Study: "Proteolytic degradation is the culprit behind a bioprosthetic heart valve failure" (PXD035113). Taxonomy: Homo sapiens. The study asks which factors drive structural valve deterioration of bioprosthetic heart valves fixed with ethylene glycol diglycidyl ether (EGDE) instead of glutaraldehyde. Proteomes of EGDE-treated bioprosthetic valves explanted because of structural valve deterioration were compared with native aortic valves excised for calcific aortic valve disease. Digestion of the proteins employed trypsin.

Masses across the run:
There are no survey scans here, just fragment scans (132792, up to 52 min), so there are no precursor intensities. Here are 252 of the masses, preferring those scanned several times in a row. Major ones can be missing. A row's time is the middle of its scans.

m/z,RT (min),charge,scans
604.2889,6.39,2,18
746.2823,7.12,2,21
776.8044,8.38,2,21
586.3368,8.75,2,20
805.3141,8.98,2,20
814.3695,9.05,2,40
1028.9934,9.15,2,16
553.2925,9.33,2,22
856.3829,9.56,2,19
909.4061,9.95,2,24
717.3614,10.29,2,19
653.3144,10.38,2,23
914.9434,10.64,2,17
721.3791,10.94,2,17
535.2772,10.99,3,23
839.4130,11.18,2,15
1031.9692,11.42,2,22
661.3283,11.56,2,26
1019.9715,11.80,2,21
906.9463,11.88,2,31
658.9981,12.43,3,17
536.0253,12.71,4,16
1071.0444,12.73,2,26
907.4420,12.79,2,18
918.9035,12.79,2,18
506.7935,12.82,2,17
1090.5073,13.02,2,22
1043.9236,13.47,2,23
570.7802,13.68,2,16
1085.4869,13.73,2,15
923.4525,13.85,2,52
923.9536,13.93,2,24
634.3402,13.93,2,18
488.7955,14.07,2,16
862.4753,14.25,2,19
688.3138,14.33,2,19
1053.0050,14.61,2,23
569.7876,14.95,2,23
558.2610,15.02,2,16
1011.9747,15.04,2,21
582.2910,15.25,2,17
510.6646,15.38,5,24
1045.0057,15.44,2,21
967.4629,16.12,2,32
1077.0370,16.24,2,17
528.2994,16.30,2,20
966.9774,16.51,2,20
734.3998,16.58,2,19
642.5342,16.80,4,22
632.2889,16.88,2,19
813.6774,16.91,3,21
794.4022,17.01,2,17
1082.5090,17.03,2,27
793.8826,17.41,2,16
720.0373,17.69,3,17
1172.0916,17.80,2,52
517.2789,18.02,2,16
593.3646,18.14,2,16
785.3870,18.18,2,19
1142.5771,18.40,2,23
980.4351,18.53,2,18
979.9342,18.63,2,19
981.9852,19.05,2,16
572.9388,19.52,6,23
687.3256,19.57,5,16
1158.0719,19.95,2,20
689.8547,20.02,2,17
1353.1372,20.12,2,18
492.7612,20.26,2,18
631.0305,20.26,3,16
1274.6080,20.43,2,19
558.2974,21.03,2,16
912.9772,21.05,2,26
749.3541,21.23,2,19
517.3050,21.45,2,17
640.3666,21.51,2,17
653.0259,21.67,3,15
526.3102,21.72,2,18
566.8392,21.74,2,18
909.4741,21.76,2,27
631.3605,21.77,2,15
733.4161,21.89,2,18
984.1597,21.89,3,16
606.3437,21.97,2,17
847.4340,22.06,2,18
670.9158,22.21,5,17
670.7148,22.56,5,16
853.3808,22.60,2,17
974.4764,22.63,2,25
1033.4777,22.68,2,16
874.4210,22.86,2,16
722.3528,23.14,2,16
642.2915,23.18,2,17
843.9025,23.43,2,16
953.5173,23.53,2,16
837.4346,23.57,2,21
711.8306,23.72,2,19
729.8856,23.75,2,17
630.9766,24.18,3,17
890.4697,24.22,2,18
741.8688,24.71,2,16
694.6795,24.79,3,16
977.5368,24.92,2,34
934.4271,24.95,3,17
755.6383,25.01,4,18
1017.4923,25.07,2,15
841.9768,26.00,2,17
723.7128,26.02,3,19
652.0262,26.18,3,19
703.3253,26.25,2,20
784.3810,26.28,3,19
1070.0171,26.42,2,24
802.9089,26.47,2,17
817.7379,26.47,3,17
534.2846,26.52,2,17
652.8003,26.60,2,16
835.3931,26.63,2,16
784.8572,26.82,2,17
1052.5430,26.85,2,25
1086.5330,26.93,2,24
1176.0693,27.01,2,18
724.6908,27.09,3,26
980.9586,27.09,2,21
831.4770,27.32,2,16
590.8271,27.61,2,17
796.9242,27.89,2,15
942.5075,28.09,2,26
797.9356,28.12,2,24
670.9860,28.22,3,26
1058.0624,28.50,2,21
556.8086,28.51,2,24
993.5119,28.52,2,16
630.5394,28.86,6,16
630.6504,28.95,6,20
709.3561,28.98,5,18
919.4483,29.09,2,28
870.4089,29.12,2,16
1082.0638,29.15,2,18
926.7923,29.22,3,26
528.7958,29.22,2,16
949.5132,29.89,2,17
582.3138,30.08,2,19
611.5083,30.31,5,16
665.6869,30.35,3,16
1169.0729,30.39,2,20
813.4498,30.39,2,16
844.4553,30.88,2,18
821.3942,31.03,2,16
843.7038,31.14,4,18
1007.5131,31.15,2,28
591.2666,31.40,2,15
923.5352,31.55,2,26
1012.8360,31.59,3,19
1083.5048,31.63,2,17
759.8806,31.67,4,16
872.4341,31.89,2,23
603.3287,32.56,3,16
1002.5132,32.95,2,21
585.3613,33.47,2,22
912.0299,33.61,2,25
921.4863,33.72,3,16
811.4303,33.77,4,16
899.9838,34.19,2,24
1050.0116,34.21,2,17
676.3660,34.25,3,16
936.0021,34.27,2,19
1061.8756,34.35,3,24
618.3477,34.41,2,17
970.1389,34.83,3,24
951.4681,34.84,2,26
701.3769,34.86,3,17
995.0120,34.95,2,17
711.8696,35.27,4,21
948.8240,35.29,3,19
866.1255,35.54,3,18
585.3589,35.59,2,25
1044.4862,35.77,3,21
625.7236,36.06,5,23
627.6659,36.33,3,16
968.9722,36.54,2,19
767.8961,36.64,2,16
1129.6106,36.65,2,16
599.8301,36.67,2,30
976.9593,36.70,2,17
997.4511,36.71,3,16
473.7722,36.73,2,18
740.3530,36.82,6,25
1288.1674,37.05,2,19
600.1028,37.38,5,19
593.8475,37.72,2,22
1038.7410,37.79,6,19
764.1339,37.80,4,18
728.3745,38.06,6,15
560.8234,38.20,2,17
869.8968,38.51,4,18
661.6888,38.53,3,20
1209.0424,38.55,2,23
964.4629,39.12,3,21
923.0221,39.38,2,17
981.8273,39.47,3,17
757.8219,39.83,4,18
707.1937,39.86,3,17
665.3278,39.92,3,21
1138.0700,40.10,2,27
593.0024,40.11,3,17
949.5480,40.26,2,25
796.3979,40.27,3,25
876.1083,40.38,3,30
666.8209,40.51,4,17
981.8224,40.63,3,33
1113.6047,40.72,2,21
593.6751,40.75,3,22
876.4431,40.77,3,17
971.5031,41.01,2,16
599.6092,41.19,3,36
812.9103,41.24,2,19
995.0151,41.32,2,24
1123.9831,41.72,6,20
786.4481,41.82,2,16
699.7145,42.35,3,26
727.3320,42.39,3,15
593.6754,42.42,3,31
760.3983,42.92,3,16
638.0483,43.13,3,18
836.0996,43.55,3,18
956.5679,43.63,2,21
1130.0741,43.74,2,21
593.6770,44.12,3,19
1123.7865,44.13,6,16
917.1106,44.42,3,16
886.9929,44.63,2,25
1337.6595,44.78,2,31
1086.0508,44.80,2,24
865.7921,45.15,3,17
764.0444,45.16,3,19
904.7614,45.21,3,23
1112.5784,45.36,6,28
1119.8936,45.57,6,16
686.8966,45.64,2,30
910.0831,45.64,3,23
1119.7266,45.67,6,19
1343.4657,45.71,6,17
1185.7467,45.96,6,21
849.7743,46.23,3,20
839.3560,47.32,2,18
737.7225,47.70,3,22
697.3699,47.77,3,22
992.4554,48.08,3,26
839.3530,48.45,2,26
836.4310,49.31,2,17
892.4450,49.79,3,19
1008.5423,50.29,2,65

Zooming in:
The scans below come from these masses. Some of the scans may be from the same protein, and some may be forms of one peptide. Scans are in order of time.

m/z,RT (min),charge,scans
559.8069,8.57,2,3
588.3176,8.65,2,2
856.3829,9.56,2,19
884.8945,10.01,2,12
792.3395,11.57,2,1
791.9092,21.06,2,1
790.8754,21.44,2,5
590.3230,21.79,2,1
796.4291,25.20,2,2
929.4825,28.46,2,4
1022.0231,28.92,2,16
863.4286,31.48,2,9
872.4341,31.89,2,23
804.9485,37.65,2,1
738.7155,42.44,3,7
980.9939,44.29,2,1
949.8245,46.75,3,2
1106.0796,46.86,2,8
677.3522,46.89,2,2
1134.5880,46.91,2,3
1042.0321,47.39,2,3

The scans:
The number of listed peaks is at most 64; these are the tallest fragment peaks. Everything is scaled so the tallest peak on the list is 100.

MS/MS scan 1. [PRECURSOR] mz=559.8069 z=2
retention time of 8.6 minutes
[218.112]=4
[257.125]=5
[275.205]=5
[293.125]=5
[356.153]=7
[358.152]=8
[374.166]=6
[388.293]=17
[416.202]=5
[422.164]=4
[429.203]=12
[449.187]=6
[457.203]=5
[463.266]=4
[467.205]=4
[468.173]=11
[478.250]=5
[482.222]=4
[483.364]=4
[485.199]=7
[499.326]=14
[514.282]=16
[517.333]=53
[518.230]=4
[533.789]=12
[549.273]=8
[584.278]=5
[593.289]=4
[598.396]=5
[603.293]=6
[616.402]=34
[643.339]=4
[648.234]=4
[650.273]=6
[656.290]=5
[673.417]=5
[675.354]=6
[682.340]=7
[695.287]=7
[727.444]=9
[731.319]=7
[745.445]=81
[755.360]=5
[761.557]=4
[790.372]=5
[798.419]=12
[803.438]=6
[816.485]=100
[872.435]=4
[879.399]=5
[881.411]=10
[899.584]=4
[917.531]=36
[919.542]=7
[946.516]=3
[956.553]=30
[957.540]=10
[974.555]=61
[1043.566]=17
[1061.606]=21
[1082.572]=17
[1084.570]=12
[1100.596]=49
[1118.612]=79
Labelled peaks: 275.205 -> y2 +KK; 388.293 -> y3 +L; 517.333 -> y4 +E; 616.402 -> y5 +V; 745.445 -> y6 +E; 816.485 -> y7 +A; 917.531 -> y8 +T; 974.555 -> y9 +G; 374.166 -> b5; 731.319 -> b8 +EVE; 499.326 -> y4-H2O; 598.396 -> y5-H2O; 1043.566 -> y10-H2O; 356.153 -> b5-H2O; 485.199 -> b6-H2O
Candidate: GSGTAEVELKK (confidence 99%)
From: Pyruvate kinase PKM (PKM, P14618)

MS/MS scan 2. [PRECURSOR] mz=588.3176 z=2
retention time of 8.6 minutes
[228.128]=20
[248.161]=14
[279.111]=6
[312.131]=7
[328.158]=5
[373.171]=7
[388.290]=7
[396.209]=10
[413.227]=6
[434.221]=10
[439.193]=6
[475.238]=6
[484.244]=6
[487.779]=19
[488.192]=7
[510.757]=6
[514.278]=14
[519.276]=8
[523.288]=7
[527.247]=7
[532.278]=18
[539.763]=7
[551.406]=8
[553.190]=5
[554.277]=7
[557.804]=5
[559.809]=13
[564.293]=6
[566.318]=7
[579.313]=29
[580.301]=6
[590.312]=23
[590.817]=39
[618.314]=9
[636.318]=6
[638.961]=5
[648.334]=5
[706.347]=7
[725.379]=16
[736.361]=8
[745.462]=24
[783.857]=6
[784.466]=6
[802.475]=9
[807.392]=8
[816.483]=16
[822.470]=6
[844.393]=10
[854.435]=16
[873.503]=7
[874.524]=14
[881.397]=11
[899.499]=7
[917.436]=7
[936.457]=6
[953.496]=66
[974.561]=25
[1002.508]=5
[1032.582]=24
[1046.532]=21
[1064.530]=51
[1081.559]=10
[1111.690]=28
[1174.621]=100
Labelled peaks: 388.290 -> y3 +LKK; 802.475 -> y6 +E[+57.0215]VE; 873.503 -> y7 +A; 974.561 -> y8 +T; 487.779 -> y8(2+); 559.809 -> y10(2+) +SG; 784.466 -> y6-H2O; 579.313 -> precursor-H2O(2+)
Candidate: GSGTAE[+57.0215]VELKK (confidence 20%); alternatively GSGTAEVE[+57.0215]LKK (confidence 15%)
Positional isomers that this scan does not fully resolve.
From: Pyruvate kinase PKM (PKM, P14618), if the peptide is right

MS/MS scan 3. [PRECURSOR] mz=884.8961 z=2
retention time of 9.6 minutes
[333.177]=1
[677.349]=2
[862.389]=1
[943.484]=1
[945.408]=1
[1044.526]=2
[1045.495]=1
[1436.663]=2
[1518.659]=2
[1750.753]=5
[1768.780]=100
Labelled peaks: 333.177 -> y2 +E[+57.0215]K; 677.349 -> y6; 1518.659 -> y13; 1768.780 -> precursor
Candidate: SYSC[+57.0215]QVTHEGSTVE[+57.0215]K (confidence 35%)
From: Immunoglobulin lambda-1 light chain (P0DOX8) (or a close relative), if the peptide is right

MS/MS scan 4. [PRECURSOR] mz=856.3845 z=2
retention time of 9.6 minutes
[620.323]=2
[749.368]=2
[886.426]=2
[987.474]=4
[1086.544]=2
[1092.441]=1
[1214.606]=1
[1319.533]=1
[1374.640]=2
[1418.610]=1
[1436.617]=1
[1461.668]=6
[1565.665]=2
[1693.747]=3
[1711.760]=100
Labelled peaks: 620.323 -> y6; 749.368 -> y7 +E; 886.426 -> y8 +H; 987.474 -> y9 +T; 1086.544 -> y10 +V; 1214.606 -> y11 +Q; 1374.640 -> y12 +C[+57.0215]; 1461.668 -> y13 +S; 1092.441 -> b9; 1436.617 -> b13; 1565.665 -> b14 +E; 1319.533 -> b12-H2O; 1418.610 -> b13-H2O; 1711.760 -> precursor
Candidate: SYSC[+57.0215]QVTHEGSTVEK (confidence 99%)
From: Immunoglobulin lambda-1 light chain (P0DOX8) (or a close relative)

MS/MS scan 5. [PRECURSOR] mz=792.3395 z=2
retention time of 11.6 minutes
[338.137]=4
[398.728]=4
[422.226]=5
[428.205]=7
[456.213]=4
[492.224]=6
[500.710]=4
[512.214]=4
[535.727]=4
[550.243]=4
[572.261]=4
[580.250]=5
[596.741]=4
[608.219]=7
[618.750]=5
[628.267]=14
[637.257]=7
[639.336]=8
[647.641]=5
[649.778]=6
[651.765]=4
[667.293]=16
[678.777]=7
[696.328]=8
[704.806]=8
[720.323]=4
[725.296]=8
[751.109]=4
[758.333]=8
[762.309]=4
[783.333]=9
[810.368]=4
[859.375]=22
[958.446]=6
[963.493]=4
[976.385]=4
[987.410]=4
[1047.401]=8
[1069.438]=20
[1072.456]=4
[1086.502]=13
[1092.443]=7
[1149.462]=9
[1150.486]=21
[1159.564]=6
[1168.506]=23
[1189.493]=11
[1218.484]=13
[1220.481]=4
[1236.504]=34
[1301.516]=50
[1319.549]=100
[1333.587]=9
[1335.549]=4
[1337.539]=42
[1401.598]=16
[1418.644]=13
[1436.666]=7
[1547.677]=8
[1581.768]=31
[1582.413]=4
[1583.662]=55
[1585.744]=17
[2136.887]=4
Compared with scan 4, the neutral mass is about 128.09 Da lighter. Recurring here: scan 4's b9. Shifted by that mass: scan 4's y6 to 492.224 (y5 here), y8 to 758.333 (y7 here), y9 to 859.375 (y8 here), y10 to 958.446 (y9 here), y11 to 1086.502 (y10 here).
Labelled peaks: 492.224 -> y5; 758.333 -> y7 +HE; 859.375 -> y8 +T; 958.446 -> y9 +V; 1086.502 -> y10 +Q; 1333.587 -> y12 +SC[+57.0215]; 667.293 -> y12(2+); 338.137 -> b3 +SYS; 725.296 -> b6 +C[+57.0215]QV; 1092.443 -> b9 +THE; 1149.462 -> b10 +G; 1236.504 -> b11 +S; 618.750 -> b11(2+); 1337.539 -> b12 +T; 608.219 -> b5-H2O; 1218.484 -> b11-H2O; 1319.549 -> b12-H2O; 783.333 -> precursor-H2O(2+); 1583.662 -> precursor
Candidate: SYSC[+57.0215]QVTHEGSTVE (confidence 99%)
From: Immunoglobulin lambda-1 light chain (P0DOX8) (or a close relative)

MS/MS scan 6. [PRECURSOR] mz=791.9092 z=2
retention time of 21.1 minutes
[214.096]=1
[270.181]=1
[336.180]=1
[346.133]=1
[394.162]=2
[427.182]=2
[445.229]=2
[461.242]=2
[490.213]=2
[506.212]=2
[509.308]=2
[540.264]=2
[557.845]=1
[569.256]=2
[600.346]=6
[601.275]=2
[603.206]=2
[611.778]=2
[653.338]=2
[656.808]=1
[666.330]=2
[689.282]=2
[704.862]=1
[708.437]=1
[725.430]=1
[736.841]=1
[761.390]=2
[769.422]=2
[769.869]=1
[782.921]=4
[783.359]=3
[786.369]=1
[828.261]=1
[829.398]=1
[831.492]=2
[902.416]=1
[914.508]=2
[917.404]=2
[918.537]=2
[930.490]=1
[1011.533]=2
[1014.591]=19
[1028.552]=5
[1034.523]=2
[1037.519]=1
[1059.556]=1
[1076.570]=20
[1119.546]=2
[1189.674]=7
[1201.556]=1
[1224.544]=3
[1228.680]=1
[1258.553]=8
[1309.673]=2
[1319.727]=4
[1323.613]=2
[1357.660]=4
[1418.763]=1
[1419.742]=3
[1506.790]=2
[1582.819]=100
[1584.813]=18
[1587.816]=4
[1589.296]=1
Labelled peaks: 1076.570 -> y9; 1189.674 -> y10 +L; 1419.742 -> y12 +TE; 394.162 -> b3 +YTE; 1224.544 -> b10; 1323.613 -> b11 +V; 1059.556 -> y9-NH3
Candidate: YTELPYGREDVLK (confidence 90%)
From: Cathepsin S (CTSS, P25774)

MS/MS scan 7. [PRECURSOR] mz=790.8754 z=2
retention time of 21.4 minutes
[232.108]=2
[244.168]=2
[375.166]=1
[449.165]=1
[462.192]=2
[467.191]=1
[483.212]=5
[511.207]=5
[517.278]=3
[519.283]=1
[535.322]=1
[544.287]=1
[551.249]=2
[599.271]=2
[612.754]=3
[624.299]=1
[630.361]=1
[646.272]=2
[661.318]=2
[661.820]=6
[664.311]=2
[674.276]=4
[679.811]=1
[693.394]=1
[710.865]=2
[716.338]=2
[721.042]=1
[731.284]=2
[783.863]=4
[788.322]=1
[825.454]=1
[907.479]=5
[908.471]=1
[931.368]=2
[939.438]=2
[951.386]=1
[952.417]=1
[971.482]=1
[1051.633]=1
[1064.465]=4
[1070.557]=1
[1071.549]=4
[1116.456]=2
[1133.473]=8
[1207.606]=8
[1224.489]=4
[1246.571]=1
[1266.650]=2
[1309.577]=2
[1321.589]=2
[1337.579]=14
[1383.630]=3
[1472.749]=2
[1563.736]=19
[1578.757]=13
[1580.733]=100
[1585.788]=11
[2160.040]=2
Labelled peaks: 244.168 -> y2 +PK; 517.278 -> y4 +C[+57.0215]L; 630.361 -> y5 +L; 907.479 -> y8 +GGY; 1207.606 -> y10 +HY; 661.318 -> y11(2+) +N; 710.865 -> y12(2+) +V; 511.207 -> b4; 674.276 -> b5 +Y; 731.284 -> b6 +G; 788.322 -> b7 +G; 951.386 -> b8 +Y; 1064.465 -> b9 +L; 1224.489 -> b10 +C[+57.0215]; 612.754 -> b10(2+); 1337.579 -> b11 +L; 467.191 -> b8-H2O(2+); 232.108 -> a2; 483.212 -> a4; 1580.733 -> precursor
Candidate: C[+57.0215]VNHYGGYLC[+57.0215]LPK (confidence 90%)
From: EGF-containing fibulin-like extracellular matrix protein 1 (EFEMP1, Q12805)

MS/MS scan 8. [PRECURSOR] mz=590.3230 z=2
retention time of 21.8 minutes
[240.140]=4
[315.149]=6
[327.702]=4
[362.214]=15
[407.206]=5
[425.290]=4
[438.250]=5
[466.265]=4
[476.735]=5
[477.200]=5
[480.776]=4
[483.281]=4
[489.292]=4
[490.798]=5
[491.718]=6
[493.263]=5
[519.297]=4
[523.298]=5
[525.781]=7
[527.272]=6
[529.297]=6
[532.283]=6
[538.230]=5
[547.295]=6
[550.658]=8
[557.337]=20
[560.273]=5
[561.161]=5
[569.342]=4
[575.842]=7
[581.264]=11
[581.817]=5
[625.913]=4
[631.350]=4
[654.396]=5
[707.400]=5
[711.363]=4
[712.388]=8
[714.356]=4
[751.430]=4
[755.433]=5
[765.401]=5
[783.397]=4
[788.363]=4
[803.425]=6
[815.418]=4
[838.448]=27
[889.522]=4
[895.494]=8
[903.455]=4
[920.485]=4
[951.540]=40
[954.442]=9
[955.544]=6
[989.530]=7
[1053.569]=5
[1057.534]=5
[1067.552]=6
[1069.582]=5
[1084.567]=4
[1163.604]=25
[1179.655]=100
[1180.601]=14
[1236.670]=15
Labelled peaks: 557.337 -> y5; 654.396 -> y6 +P; 327.702 -> y6(2+); 362.214 -> y7(2+) +S[-18.0106]; 838.448 -> y8 +D; 951.540 -> y9 +I; 581.817 -> precursor-NH3(2+)
Candidate: LDIDS[-18.0106]PPITAR (confidence 65%); alternatively LDID[-18.0106]SPPITAR (confidence 25%)
Positional isomers that this scan does not fully resolve.
From: Pyruvate kinase PKM (PKM, P14618)

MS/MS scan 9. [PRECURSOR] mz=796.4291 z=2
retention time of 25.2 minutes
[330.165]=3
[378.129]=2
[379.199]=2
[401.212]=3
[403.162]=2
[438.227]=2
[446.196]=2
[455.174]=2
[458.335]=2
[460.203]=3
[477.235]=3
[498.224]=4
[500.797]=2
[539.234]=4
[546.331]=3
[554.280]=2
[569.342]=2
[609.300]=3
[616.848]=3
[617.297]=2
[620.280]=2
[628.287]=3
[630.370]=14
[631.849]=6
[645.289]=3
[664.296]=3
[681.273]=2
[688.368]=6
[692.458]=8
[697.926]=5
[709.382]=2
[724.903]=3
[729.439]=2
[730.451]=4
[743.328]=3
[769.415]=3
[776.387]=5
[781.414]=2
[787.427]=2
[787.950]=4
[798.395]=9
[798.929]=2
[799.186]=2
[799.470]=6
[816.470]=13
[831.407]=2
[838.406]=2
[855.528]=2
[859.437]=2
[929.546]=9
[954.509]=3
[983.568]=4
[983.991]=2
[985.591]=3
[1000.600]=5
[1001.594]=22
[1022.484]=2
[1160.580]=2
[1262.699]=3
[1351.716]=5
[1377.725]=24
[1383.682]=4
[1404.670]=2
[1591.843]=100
Labelled peaks: 630.370 -> y6; 729.439 -> y7 +V; 816.470 -> y8 +S; 929.546 -> y9 +L; 1000.600 -> y10 +A; 500.797 -> y10(2+); 1262.699 -> y12 +FD; 631.849 -> y12(2+); 1377.725 -> y13 +D; 330.165 -> b3 +TLD; 477.235 -> b4 +F; 776.387 -> b7 +DAL; 983.568 -> y10-NH3; 645.289 -> b6-H2O; 787.427 -> precursor-H2O(2+); 1591.843 -> precursor; 378.129 -> int DFD
Candidate: TLDFDALSVGQR[+14.0157]GAK (confidence 80%); alternatively TLDFDALSVGQRGAK[+14.0157] (confidence 5%)
Positional isomers that this scan does not fully resolve.
From: Isoform LCRMP-4 of Dihydropyrimidinase-related protein 3 (DPYSL3, Q14195-2)

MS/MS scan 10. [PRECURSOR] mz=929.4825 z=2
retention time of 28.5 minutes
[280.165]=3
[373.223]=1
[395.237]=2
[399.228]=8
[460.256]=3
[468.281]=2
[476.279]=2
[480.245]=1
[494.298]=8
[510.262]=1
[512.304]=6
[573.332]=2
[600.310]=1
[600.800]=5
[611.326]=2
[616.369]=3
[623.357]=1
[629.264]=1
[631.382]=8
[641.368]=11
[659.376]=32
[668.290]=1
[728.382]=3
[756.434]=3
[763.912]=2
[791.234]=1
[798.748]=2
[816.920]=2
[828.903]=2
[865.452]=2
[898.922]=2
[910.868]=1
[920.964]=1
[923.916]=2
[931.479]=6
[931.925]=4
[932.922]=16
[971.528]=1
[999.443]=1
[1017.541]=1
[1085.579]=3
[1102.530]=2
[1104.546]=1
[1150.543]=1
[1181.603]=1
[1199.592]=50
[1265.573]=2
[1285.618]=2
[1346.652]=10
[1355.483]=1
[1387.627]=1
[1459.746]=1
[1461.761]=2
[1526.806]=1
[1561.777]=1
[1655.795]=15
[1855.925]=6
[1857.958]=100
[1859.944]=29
Labelled peaks: 460.256 -> y4; 573.332 -> y5 +L; 1102.530 -> y10; 1199.592 -> y11 +P; 600.310 -> y11(2+); 1346.652 -> y12 +F; 1459.746 -> y13 +L; 399.228 -> b4; 512.304 -> b5 +L; 659.376 -> b6 +F; 756.434 -> b7 +P; 1285.618 -> b12; 1181.603 -> y11-H2O; 280.165 -> b3-H2O; 494.298 -> b5-H2O; 641.368 -> b6-H2O; 631.382 -> a6; 920.964 -> precursor-NH3(2+); 1857.958 -> precursor
Candidate: PTVTLFPPSSEELQANK (confidence 90%)
From: Immunoglobulin lambda-1 light chain (P0DOX8) (or a close relative)

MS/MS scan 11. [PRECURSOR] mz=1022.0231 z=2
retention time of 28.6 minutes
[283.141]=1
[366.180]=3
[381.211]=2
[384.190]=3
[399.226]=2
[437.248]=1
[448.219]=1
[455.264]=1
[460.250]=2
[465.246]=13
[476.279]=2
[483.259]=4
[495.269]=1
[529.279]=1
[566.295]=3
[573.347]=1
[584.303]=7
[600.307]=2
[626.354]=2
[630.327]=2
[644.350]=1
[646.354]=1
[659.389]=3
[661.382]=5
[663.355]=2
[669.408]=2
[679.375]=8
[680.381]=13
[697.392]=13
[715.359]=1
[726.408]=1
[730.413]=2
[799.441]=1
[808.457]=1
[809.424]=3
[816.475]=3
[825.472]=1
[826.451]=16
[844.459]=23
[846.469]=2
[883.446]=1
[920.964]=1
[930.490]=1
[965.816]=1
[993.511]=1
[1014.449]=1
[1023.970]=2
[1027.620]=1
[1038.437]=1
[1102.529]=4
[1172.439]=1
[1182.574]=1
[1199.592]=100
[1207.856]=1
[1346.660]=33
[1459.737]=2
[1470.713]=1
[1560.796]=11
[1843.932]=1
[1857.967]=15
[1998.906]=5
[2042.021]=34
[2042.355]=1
Relative to scan 10, this peptide measures about 185.08 Da heavier. The peaks in common include that scan's y4, y10, y11, y11(2+), y12 and y13. Shifted by that mass: that scan's b4 to 584.303 (b6 here), b5 to 697.392 (b7 here), b6 to 844.459 (b8 here), b12 to 1470.713 (b14 here).
Labelled peaks: 460.250 -> y4; 1102.529 -> y10; 1199.592 -> y11 +P; 600.307 -> y11(2+); 1346.660 -> y12 +F; 1459.737 -> y13 +L; 1560.796 -> y14 +T; 1857.967 -> y17 +PTV; 283.141 -> b3 +ANP; 384.190 -> b4 +T; 483.259 -> b5 +V; 584.303 -> b6 +T; 697.392 -> b7 +L; 844.459 -> b8 +F; 1470.713 -> b14; 1182.574 -> y11-NH3; 920.964 -> y17-NH3(2+); 366.180 -> b4-H2O; 465.246 -> b5-H2O; 566.295 -> b6-H2O; 679.375 -> b7-H2O; 826.451 -> b8-H2O; 455.264 -> a5; 399.226 -> int PTVT
Candidate: ANPTVTLFPPSSEELQANK (confidence 99%)
From: Immunoglobulin lambda-1 light chain (P0DOX8) (or a close relative)

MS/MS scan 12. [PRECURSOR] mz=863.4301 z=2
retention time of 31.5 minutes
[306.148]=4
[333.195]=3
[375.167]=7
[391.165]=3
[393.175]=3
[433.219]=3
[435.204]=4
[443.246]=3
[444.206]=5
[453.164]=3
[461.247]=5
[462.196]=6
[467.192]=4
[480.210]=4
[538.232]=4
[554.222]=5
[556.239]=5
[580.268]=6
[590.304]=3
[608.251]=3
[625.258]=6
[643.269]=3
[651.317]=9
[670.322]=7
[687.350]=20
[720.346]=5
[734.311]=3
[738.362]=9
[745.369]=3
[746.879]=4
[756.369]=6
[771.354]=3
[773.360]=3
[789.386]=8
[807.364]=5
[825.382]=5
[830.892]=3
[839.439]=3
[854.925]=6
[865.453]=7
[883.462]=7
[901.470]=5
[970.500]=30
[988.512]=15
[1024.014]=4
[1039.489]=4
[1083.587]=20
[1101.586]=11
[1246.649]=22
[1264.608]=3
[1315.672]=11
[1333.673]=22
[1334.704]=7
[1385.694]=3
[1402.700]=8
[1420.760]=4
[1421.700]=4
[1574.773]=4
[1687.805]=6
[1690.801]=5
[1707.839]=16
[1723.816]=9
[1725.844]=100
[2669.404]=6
Labelled peaks: 333.195 -> y2 +WK; 461.247 -> y3 +Q; 590.304 -> y4 +E; 687.350 -> y5 +P; 901.470 -> y7 +LT; 970.500 -> y8 +S[-18.0106]; 1083.587 -> y9 +L; 1246.649 -> y10 +Y; 1333.673 -> y11 +S; 306.148 -> b3 +YAA; 393.175 -> b4 +S; 480.210 -> b5 +S; 643.269 -> b6 +Y; 756.369 -> b7 +L; 825.382 -> b8 +S[-18.0106]; 1039.489 -> b10 +LT; 670.322 -> y5-NH3; 771.354 -> y6-NH3; 883.462 -> y7-H2O; 1315.672 -> y11-H2O; 1402.700 -> y12-H2O; 375.167 -> b4-H2O; 462.196 -> b5-H2O; 625.258 -> b6-H2O; 807.364 -> b8-H2O; 854.925 -> precursor-NH3(2+); 1725.844 -> precursor
Candidate: YAASSYLS[-18.0106]LTPEQWK (confidence 65%); alternatively YAASSYLSLT[-18.0106]PEQWK (confidence 20%)
Positional isomers that this scan does not fully resolve.
From: Immunoglobulin lambda-1 light chain (P0DOX8) (or a close relative)

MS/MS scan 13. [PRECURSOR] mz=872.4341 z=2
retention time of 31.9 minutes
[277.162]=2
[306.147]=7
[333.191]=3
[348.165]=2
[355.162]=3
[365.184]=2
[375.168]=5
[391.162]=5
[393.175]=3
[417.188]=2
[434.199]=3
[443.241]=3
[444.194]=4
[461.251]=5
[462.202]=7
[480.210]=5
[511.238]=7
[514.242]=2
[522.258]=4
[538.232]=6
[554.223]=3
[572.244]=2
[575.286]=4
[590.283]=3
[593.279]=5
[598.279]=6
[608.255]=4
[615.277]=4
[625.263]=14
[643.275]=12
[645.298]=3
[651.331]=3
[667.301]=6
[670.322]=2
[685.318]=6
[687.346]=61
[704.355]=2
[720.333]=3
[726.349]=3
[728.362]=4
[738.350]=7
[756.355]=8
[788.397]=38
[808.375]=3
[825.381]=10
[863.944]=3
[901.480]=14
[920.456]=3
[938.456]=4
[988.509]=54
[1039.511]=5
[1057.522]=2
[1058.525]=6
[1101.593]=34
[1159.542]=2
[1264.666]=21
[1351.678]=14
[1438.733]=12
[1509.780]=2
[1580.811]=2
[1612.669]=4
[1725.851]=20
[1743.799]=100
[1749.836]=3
Labelled peaks: 333.191 -> y2 +WK; 461.251 -> y3 +Q; 590.283 -> y4 +E; 687.346 -> y5 +P; 788.397 -> y6 +T; 901.480 -> y7 +L; 988.509 -> y8 +S; 1101.593 -> y9 +L; 1264.666 -> y10 +Y; 1351.678 -> y11 +S; 1438.733 -> y12 +S; 1509.780 -> y13 +A; 1580.811 -> y14 +A; 306.147 -> b3 +YAA; 393.175 -> b4 +S; 480.210 -> b5 +S; 643.275 -> b6 +Y; 756.355 -> b7 +L; 1057.522 -> b10 +SLT; 443.241 -> y3-H2O; 670.322 -> y5-NH3; 375.168 -> b4-H2O; 462.202 -> b5-H2O; 625.263 -> b6-H2O; 738.350 -> b7-H2O; 825.381 -> b8-H2O; 938.456 -> b9-H2O; 1039.511 -> b10-H2O; 365.184 -> a4; 615.277 -> a6; 728.362 -> a7; 355.162 -> int PEQ
Candidate: YAASSYLSLTPEQWK (confidence 99%)
From: Immunoglobulin lambda-1 light chain (P0DOX8) (or a close relative)

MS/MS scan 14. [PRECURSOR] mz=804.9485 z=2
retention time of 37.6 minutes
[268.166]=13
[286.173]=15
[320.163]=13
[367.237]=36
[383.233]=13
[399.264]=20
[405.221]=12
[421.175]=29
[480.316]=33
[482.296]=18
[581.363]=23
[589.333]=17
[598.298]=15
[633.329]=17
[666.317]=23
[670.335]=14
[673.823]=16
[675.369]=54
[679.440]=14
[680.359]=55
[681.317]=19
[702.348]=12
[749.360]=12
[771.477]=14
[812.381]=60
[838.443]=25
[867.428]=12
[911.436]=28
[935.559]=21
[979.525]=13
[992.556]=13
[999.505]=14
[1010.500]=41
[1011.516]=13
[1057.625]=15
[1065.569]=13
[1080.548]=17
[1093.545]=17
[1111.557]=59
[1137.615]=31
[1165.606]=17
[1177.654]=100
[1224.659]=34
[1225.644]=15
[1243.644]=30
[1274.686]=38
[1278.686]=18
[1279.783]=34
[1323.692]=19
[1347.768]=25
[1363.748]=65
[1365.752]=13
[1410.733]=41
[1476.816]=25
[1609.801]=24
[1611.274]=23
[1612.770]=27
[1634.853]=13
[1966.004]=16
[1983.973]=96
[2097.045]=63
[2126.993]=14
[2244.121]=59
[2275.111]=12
Labelled peaks: nothing assigned
Candidate: not identified

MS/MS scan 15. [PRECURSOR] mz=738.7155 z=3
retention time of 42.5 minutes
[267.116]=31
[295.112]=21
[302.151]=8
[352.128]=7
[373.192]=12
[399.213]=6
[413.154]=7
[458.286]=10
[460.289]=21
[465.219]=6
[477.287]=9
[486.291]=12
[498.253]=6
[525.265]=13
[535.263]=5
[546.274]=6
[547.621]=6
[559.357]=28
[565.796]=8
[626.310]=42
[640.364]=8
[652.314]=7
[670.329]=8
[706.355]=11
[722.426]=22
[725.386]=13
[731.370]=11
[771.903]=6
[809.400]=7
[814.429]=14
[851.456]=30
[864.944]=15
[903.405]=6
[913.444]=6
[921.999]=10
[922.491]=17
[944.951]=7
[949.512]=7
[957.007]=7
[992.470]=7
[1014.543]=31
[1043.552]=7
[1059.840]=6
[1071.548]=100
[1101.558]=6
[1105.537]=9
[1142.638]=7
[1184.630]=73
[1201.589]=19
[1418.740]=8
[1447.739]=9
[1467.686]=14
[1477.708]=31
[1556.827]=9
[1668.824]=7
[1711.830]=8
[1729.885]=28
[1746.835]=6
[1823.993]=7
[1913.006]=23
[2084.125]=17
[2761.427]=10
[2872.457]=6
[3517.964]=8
Labelled peaks: 525.265 -> y4; 626.310 -> y5 +T; 725.386 -> y6 +V; 1201.589 -> y10; 814.429 -> y14(2+); 864.944 -> y15(2+) +T; 1913.006 -> y17 +AL; 957.007 -> y17(2+); 302.151 -> b3 +MGL; 373.192 -> b4 +A; 1418.740 -> b13; 1142.638 -> b11-H2O
Candidate: MGLALTALNKFEEAVTSYQK (confidence 90%)
From: Small glutamine-rich tetratricopeptide repeat-containing protein beta (SGTB, Q96EQ0)

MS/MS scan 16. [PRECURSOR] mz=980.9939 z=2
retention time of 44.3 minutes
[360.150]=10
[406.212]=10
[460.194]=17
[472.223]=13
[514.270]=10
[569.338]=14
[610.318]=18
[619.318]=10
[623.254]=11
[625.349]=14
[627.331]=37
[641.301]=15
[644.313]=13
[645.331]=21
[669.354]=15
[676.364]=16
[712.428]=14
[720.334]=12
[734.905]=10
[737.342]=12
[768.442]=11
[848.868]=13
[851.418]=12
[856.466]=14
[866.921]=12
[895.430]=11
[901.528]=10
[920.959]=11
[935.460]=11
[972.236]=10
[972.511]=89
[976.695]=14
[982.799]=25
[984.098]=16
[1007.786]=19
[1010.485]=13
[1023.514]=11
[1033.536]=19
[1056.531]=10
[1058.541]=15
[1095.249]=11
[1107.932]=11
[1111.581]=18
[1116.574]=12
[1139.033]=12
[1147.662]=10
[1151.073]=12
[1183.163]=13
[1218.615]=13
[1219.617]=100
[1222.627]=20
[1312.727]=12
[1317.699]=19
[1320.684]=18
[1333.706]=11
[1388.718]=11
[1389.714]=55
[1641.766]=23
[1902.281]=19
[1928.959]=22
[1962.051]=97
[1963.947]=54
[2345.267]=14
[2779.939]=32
Labelled peaks: 720.334 -> y6; 1033.536 -> y9 +VLT; 1218.615 -> y11 +NA; 1317.699 -> y12 +V; 1388.718 -> y13 +A; 460.194 -> b4; 644.313 -> b6 +IA; 1010.485 -> b10-NH3
Candidate: QMAEIAVNAVLTVADMER (confidence 90%)
From: T-complex protein 1 subunit epsilon (CCT5, P48643)

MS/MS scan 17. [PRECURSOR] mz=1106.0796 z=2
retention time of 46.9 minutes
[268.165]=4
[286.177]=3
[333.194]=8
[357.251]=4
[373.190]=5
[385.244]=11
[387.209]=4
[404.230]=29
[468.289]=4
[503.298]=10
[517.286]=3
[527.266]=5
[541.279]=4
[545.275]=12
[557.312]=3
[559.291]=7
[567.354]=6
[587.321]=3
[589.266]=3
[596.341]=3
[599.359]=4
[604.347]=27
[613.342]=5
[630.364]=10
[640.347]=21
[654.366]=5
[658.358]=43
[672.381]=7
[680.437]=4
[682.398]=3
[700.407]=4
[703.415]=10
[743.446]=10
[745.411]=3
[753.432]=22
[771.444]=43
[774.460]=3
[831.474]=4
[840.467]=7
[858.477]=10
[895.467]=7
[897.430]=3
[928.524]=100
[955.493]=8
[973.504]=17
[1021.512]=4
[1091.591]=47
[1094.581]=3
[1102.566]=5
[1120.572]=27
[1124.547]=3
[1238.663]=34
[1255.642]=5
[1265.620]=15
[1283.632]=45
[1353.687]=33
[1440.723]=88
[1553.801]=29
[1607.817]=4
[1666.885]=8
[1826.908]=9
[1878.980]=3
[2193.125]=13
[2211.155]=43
Labelled peaks: 333.194 -> y2 +WK; 404.230 -> y3 +A; 503.298 -> y4 +V; 604.347 -> y5 +T; 703.415 -> y6 +V; 831.474 -> y8 +GA; 928.524 -> y9 +P; 1091.591 -> y10 +Y; 1238.663 -> y11 +F; 1353.687 -> y12 +D; 1440.723 -> y13 +S; 1553.801 -> y14 +I; 1666.885 -> y15 +L; 1826.908 -> y16 +C[+57.0215]; 286.177 -> b3 +ATL; 385.244 -> b4 +V; 545.275 -> b5 +C[+57.0215]; 658.358 -> b6 +L; 771.444 -> b7 +I; 858.477 -> b8 +S; 973.504 -> b9 +D; 1120.572 -> b10 +F; 1283.632 -> b11 +Y; 1607.817 -> b15; 1878.980 -> b18 +TVA; 587.321 -> y5-NH3; 268.165 -> b3-H2O; 527.266 -> b5-H2O; 640.347 -> b6-H2O; 753.432 -> b7-H2O; 840.467 -> b8-H2O; 955.493 -> b9-H2O; 1102.566 -> b10-H2O; 1265.620 -> b11-H2O; 357.251 -> a4; 630.364 -> a6; 743.446 -> a7; 1255.642 -> a11; 2211.155 -> precursor; 373.190 -> int LVC[+57.0215]; 387.209 -> int C[+57.0215]LI
Candidate: ATLVC[+57.0215]LISDFYPGAVTVAWK (confidence 99%)
From: Immunoglobulin lambda-1 light chain (P0DOX8) (or a close relative)

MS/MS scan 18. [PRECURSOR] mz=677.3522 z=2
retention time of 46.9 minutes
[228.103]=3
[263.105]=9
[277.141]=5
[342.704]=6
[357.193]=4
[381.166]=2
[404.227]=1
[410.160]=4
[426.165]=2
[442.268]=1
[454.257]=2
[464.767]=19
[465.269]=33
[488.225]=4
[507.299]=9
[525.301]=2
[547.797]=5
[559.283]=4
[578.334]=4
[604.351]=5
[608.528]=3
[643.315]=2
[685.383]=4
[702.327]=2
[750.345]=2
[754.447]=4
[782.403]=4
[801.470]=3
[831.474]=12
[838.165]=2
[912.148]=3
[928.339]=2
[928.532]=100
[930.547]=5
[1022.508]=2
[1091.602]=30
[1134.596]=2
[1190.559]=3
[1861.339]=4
Relative to scan 17, the neutral mass is about 857.45 Da lighter. Recurring here: that scan's y3, y5, y8, y9 and y10. Shifted by that mass: that scan's b15 to 750.345 (b7 here).
Labelled peaks: 404.227 -> y3 +AWK; 604.351 -> y5 +TV; 831.474 -> y8 +GAV; 928.532 -> y9 +P; 464.767 -> y9(2+); 1091.602 -> y10 +Y; 263.105 -> b2 +DF; 426.165 -> b3 +Y; 750.345 -> b7; 357.193 -> int VAW; 525.301 -> int PGAVTV
Candidate: DFYPGAVTVAWK (confidence 70%)
From: Immunoglobulin lambda-1 light chain (P0DOX8) (or a close relative), if the peptide is right

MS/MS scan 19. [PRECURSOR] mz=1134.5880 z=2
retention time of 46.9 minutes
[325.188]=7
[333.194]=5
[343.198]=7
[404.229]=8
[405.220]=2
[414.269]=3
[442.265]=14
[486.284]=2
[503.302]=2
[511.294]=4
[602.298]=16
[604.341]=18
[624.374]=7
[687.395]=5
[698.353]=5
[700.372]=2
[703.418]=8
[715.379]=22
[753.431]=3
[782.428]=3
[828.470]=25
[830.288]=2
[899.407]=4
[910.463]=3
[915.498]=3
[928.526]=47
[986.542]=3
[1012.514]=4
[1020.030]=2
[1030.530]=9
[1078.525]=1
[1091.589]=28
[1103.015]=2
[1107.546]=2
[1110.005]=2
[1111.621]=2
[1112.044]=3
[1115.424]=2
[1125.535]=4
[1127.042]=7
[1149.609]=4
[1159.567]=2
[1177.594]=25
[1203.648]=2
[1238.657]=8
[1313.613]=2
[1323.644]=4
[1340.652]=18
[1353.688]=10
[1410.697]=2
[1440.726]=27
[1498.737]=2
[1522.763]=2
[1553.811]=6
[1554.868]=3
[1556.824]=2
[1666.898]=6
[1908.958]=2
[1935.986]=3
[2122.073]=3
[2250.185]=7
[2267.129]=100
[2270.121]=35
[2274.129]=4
Compared with scan 17, the neutral mass is about 57.02 Da heavier. Recurring here: scan 17's y6, y9, y10, y11, y12, y13, y14 and y15. Moved by the same mass: that scan's b3 to 343.198, b4 to 442.265, b5 to 602.298, b6 to 715.379, b7 to 828.470.
Labelled peaks: 333.194 -> y2 +WK; 404.229 -> y3 +A; 503.302 -> y4 +V; 604.341 -> y5 +T; 703.418 -> y6 +V; 928.526 -> y9 +PGA; 1091.589 -> y10 +Y; 1238.657 -> y11 +F; 1353.688 -> y12 +D; 1440.726 -> y13 +S; 1553.811 -> y14 +I; 1666.898 -> y15 +L; 1020.030 -> y18(2+) +LVC[+57.0215]; 343.198 -> b3 +[+57.0215]-ATL; 442.265 -> b4 +V; 602.298 -> b5 +C[+57.0215]; 715.379 -> b6 +L; 828.470 -> b7 +I; 915.498 -> b8 +S; 1030.530 -> b9 +D; 1177.594 -> b10 +F; 1340.652 -> b11 +Y; 1935.986 -> b18; 2122.073 -> b19 +W; 1908.958 -> y17-NH3; 325.188 -> b3-H2O; 1012.514 -> b9-H2O; 1159.567 -> b10-H2O; 414.269 -> a4
Candidate: [+57.0215]-ATLVC[+57.0215]LISDFYPGAVTVAWK (confidence 70%)
From: Immunoglobulin lambda-1 light chain (P0DOX8) (or a close relative), if the peptide is right

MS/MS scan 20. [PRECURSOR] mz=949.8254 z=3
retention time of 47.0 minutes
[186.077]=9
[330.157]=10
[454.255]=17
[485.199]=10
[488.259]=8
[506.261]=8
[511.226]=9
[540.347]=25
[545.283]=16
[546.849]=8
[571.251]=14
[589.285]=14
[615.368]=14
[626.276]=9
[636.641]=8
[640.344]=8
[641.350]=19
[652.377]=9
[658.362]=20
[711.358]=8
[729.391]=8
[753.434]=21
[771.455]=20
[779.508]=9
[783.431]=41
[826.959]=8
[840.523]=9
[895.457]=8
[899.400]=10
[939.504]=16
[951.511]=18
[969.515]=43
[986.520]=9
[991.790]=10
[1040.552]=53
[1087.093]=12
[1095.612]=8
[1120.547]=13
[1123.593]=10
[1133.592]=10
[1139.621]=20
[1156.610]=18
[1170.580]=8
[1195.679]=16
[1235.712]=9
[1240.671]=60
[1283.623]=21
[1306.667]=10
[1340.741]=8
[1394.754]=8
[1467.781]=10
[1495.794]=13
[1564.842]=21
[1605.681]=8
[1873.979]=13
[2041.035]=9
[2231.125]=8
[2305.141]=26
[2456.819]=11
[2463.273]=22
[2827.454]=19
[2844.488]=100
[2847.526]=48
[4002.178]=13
Labelled peaks: nothing assigned
Candidate: no peptide assigned

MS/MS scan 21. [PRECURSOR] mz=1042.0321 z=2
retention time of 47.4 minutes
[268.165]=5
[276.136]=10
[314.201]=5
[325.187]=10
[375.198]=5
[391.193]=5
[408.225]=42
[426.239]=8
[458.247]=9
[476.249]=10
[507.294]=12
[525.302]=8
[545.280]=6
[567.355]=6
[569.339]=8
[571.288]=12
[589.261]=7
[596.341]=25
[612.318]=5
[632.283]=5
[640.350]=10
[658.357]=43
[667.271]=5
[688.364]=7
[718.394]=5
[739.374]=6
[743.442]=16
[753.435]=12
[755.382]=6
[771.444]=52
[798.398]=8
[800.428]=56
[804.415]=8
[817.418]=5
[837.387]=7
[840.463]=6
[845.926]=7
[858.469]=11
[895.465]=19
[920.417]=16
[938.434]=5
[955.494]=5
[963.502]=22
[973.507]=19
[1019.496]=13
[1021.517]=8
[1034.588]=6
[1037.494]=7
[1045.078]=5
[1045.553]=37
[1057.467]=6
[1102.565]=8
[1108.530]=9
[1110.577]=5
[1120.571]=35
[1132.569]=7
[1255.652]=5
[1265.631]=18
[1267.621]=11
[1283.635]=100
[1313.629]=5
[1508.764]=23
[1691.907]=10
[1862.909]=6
Compared with scan 17, this peptide measures about 128.10 Da lighter. Recurring here: that scan's b5, b6, b7, b8, b9, b10 and b11. Moved by the same mass: that scan's y3 to 276.136 (y2 here), y4 to 375.198 (y3 here), y5 to 476.249 (y4 here), y9 to 800.428 (y8 here), y10 to 963.502 (y9 here).
Labelled peaks: 276.136 -> y2 +AW; 375.198 -> y3 +V; 476.249 -> y4 +T; 800.428 -> y8; 963.502 -> y9 +Y; 1110.577 -> y10 +F; 545.280 -> b5; 658.357 -> b6 +L; 771.444 -> b7 +I; 858.469 -> b8 +S; 973.507 -> b9 +D; 1120.571 -> b10 +F; 1283.635 -> b11 +Y; 1508.764 -> b14 +PGA; 458.247 -> y4-H2O; 268.165 -> b3-H2O; 640.350 -> b6-H2O; 753.435 -> b7-H2O; 840.463 -> b8-H2O; 955.494 -> b9-H2O; 1102.565 -> b10-H2O; 1265.631 -> b11-H2O; 325.187 -> int PGAV; 525.302 -> int PGAVTV
Candidate: ATLVC[+57.0215]LISDFYPGAVTVAW (confidence 99%)
From: Immunoglobulin lambda-1 light chain (P0DOX8) (or a close relative)

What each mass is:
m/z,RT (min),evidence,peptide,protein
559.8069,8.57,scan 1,GSGTAEVELKK,PKM
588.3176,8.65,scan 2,GSGTAE[+57.0215]VELKK (only a guess),"PKM, if the peptide is right"
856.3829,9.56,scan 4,SYSC[+57.0215]QVTHEGSTVEK,Immunoglobulin lambda-1 light chain (P0DOX8) (or a close relative)
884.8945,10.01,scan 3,SYSC[+57.0215]QVTHEGSTVE[+57.0215]K (only a guess),"Immunoglobulin lambda-1 light chain (P0DOX8) (or a close relative), if the peptide is right"
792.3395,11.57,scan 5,SYSC[+57.0215]QVTHEGSTVE,Immunoglobulin lambda-1 light chain (P0DOX8) (or a close relative)
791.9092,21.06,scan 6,YTELPYGREDVLK,CTSS
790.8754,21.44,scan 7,C[+57.0215]VNHYGGYLC[+57.0215]LPK,EFEMP1
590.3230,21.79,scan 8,LDIDS[-18.0106]PPITAR (site uncertain),PKM
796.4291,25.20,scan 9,TLDFDALSVGQR[+14.0157]GAK (site uncertain),DPYSL3
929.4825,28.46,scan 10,PTVTLFPPSSEELQANK,Immunoglobulin lambda-1 light chain (P0DOX8) (or a close relative)
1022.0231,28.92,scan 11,ANPTVTLFPPSSEELQANK,Immunoglobulin lambda-1 light chain (P0DOX8) (or a close relative)
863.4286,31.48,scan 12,YAASSYLS[-18.0106]LTPEQWK (site uncertain),Immunoglobulin lambda-1 light chain (P0DOX8) (or a close relative)
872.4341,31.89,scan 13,YAASSYLSLTPEQWK,Immunoglobulin lambda-1 light chain (P0DOX8) (or a close relative)
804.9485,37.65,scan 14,unknown,-
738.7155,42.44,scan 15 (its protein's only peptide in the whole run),MGLALTALNKFEEAVTSYQK,SGTB (rests on one peptide)
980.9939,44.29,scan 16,QMAEIAVNAVLTVADMER,CCT5
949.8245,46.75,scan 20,unknown,-
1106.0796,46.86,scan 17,ATLVC[+57.0215]LISDFYPGAVTVAWK,Immunoglobulin lambda-1 light chain (P0DOX8) (or a close relative)
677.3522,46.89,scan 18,DFYPGAVTVAWK (uncertain),"Immunoglobulin lambda-1 light chain (P0DOX8) (or a close relative), if the peptide is right"
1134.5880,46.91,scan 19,[+57.0215]-ATLVC[+57.0215]LISDFYPGAVTVAWK (uncertain),"Immunoglobulin lambda-1 light chain (P0DOX8) (or a close relative), if the peptide is right"
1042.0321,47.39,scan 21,ATLVC[+57.0215]LISDFYPGAVTVAW,Immunoglobulin lambda-1 light chain (P0DOX8) (or a close relative)

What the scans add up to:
- Scans 1 and 8: 2 peptides of Pyruvate kinase PKM (PKM, P14618). These scans cover residues 33-43 and 126-136 of its 531 residues. Scan 2 may belong here too.
- Scans 4, 5, 10, 11, 12, 13, 17 and 21: 7 peptides of Immunoglobulin lambda-1 light chain (P0DOX8). These scans cover residues 115-153, 176-190 and 194-208 of its 216 residues. Each could also come from a close relative. Scans 3, 18 and 19 may belong here too.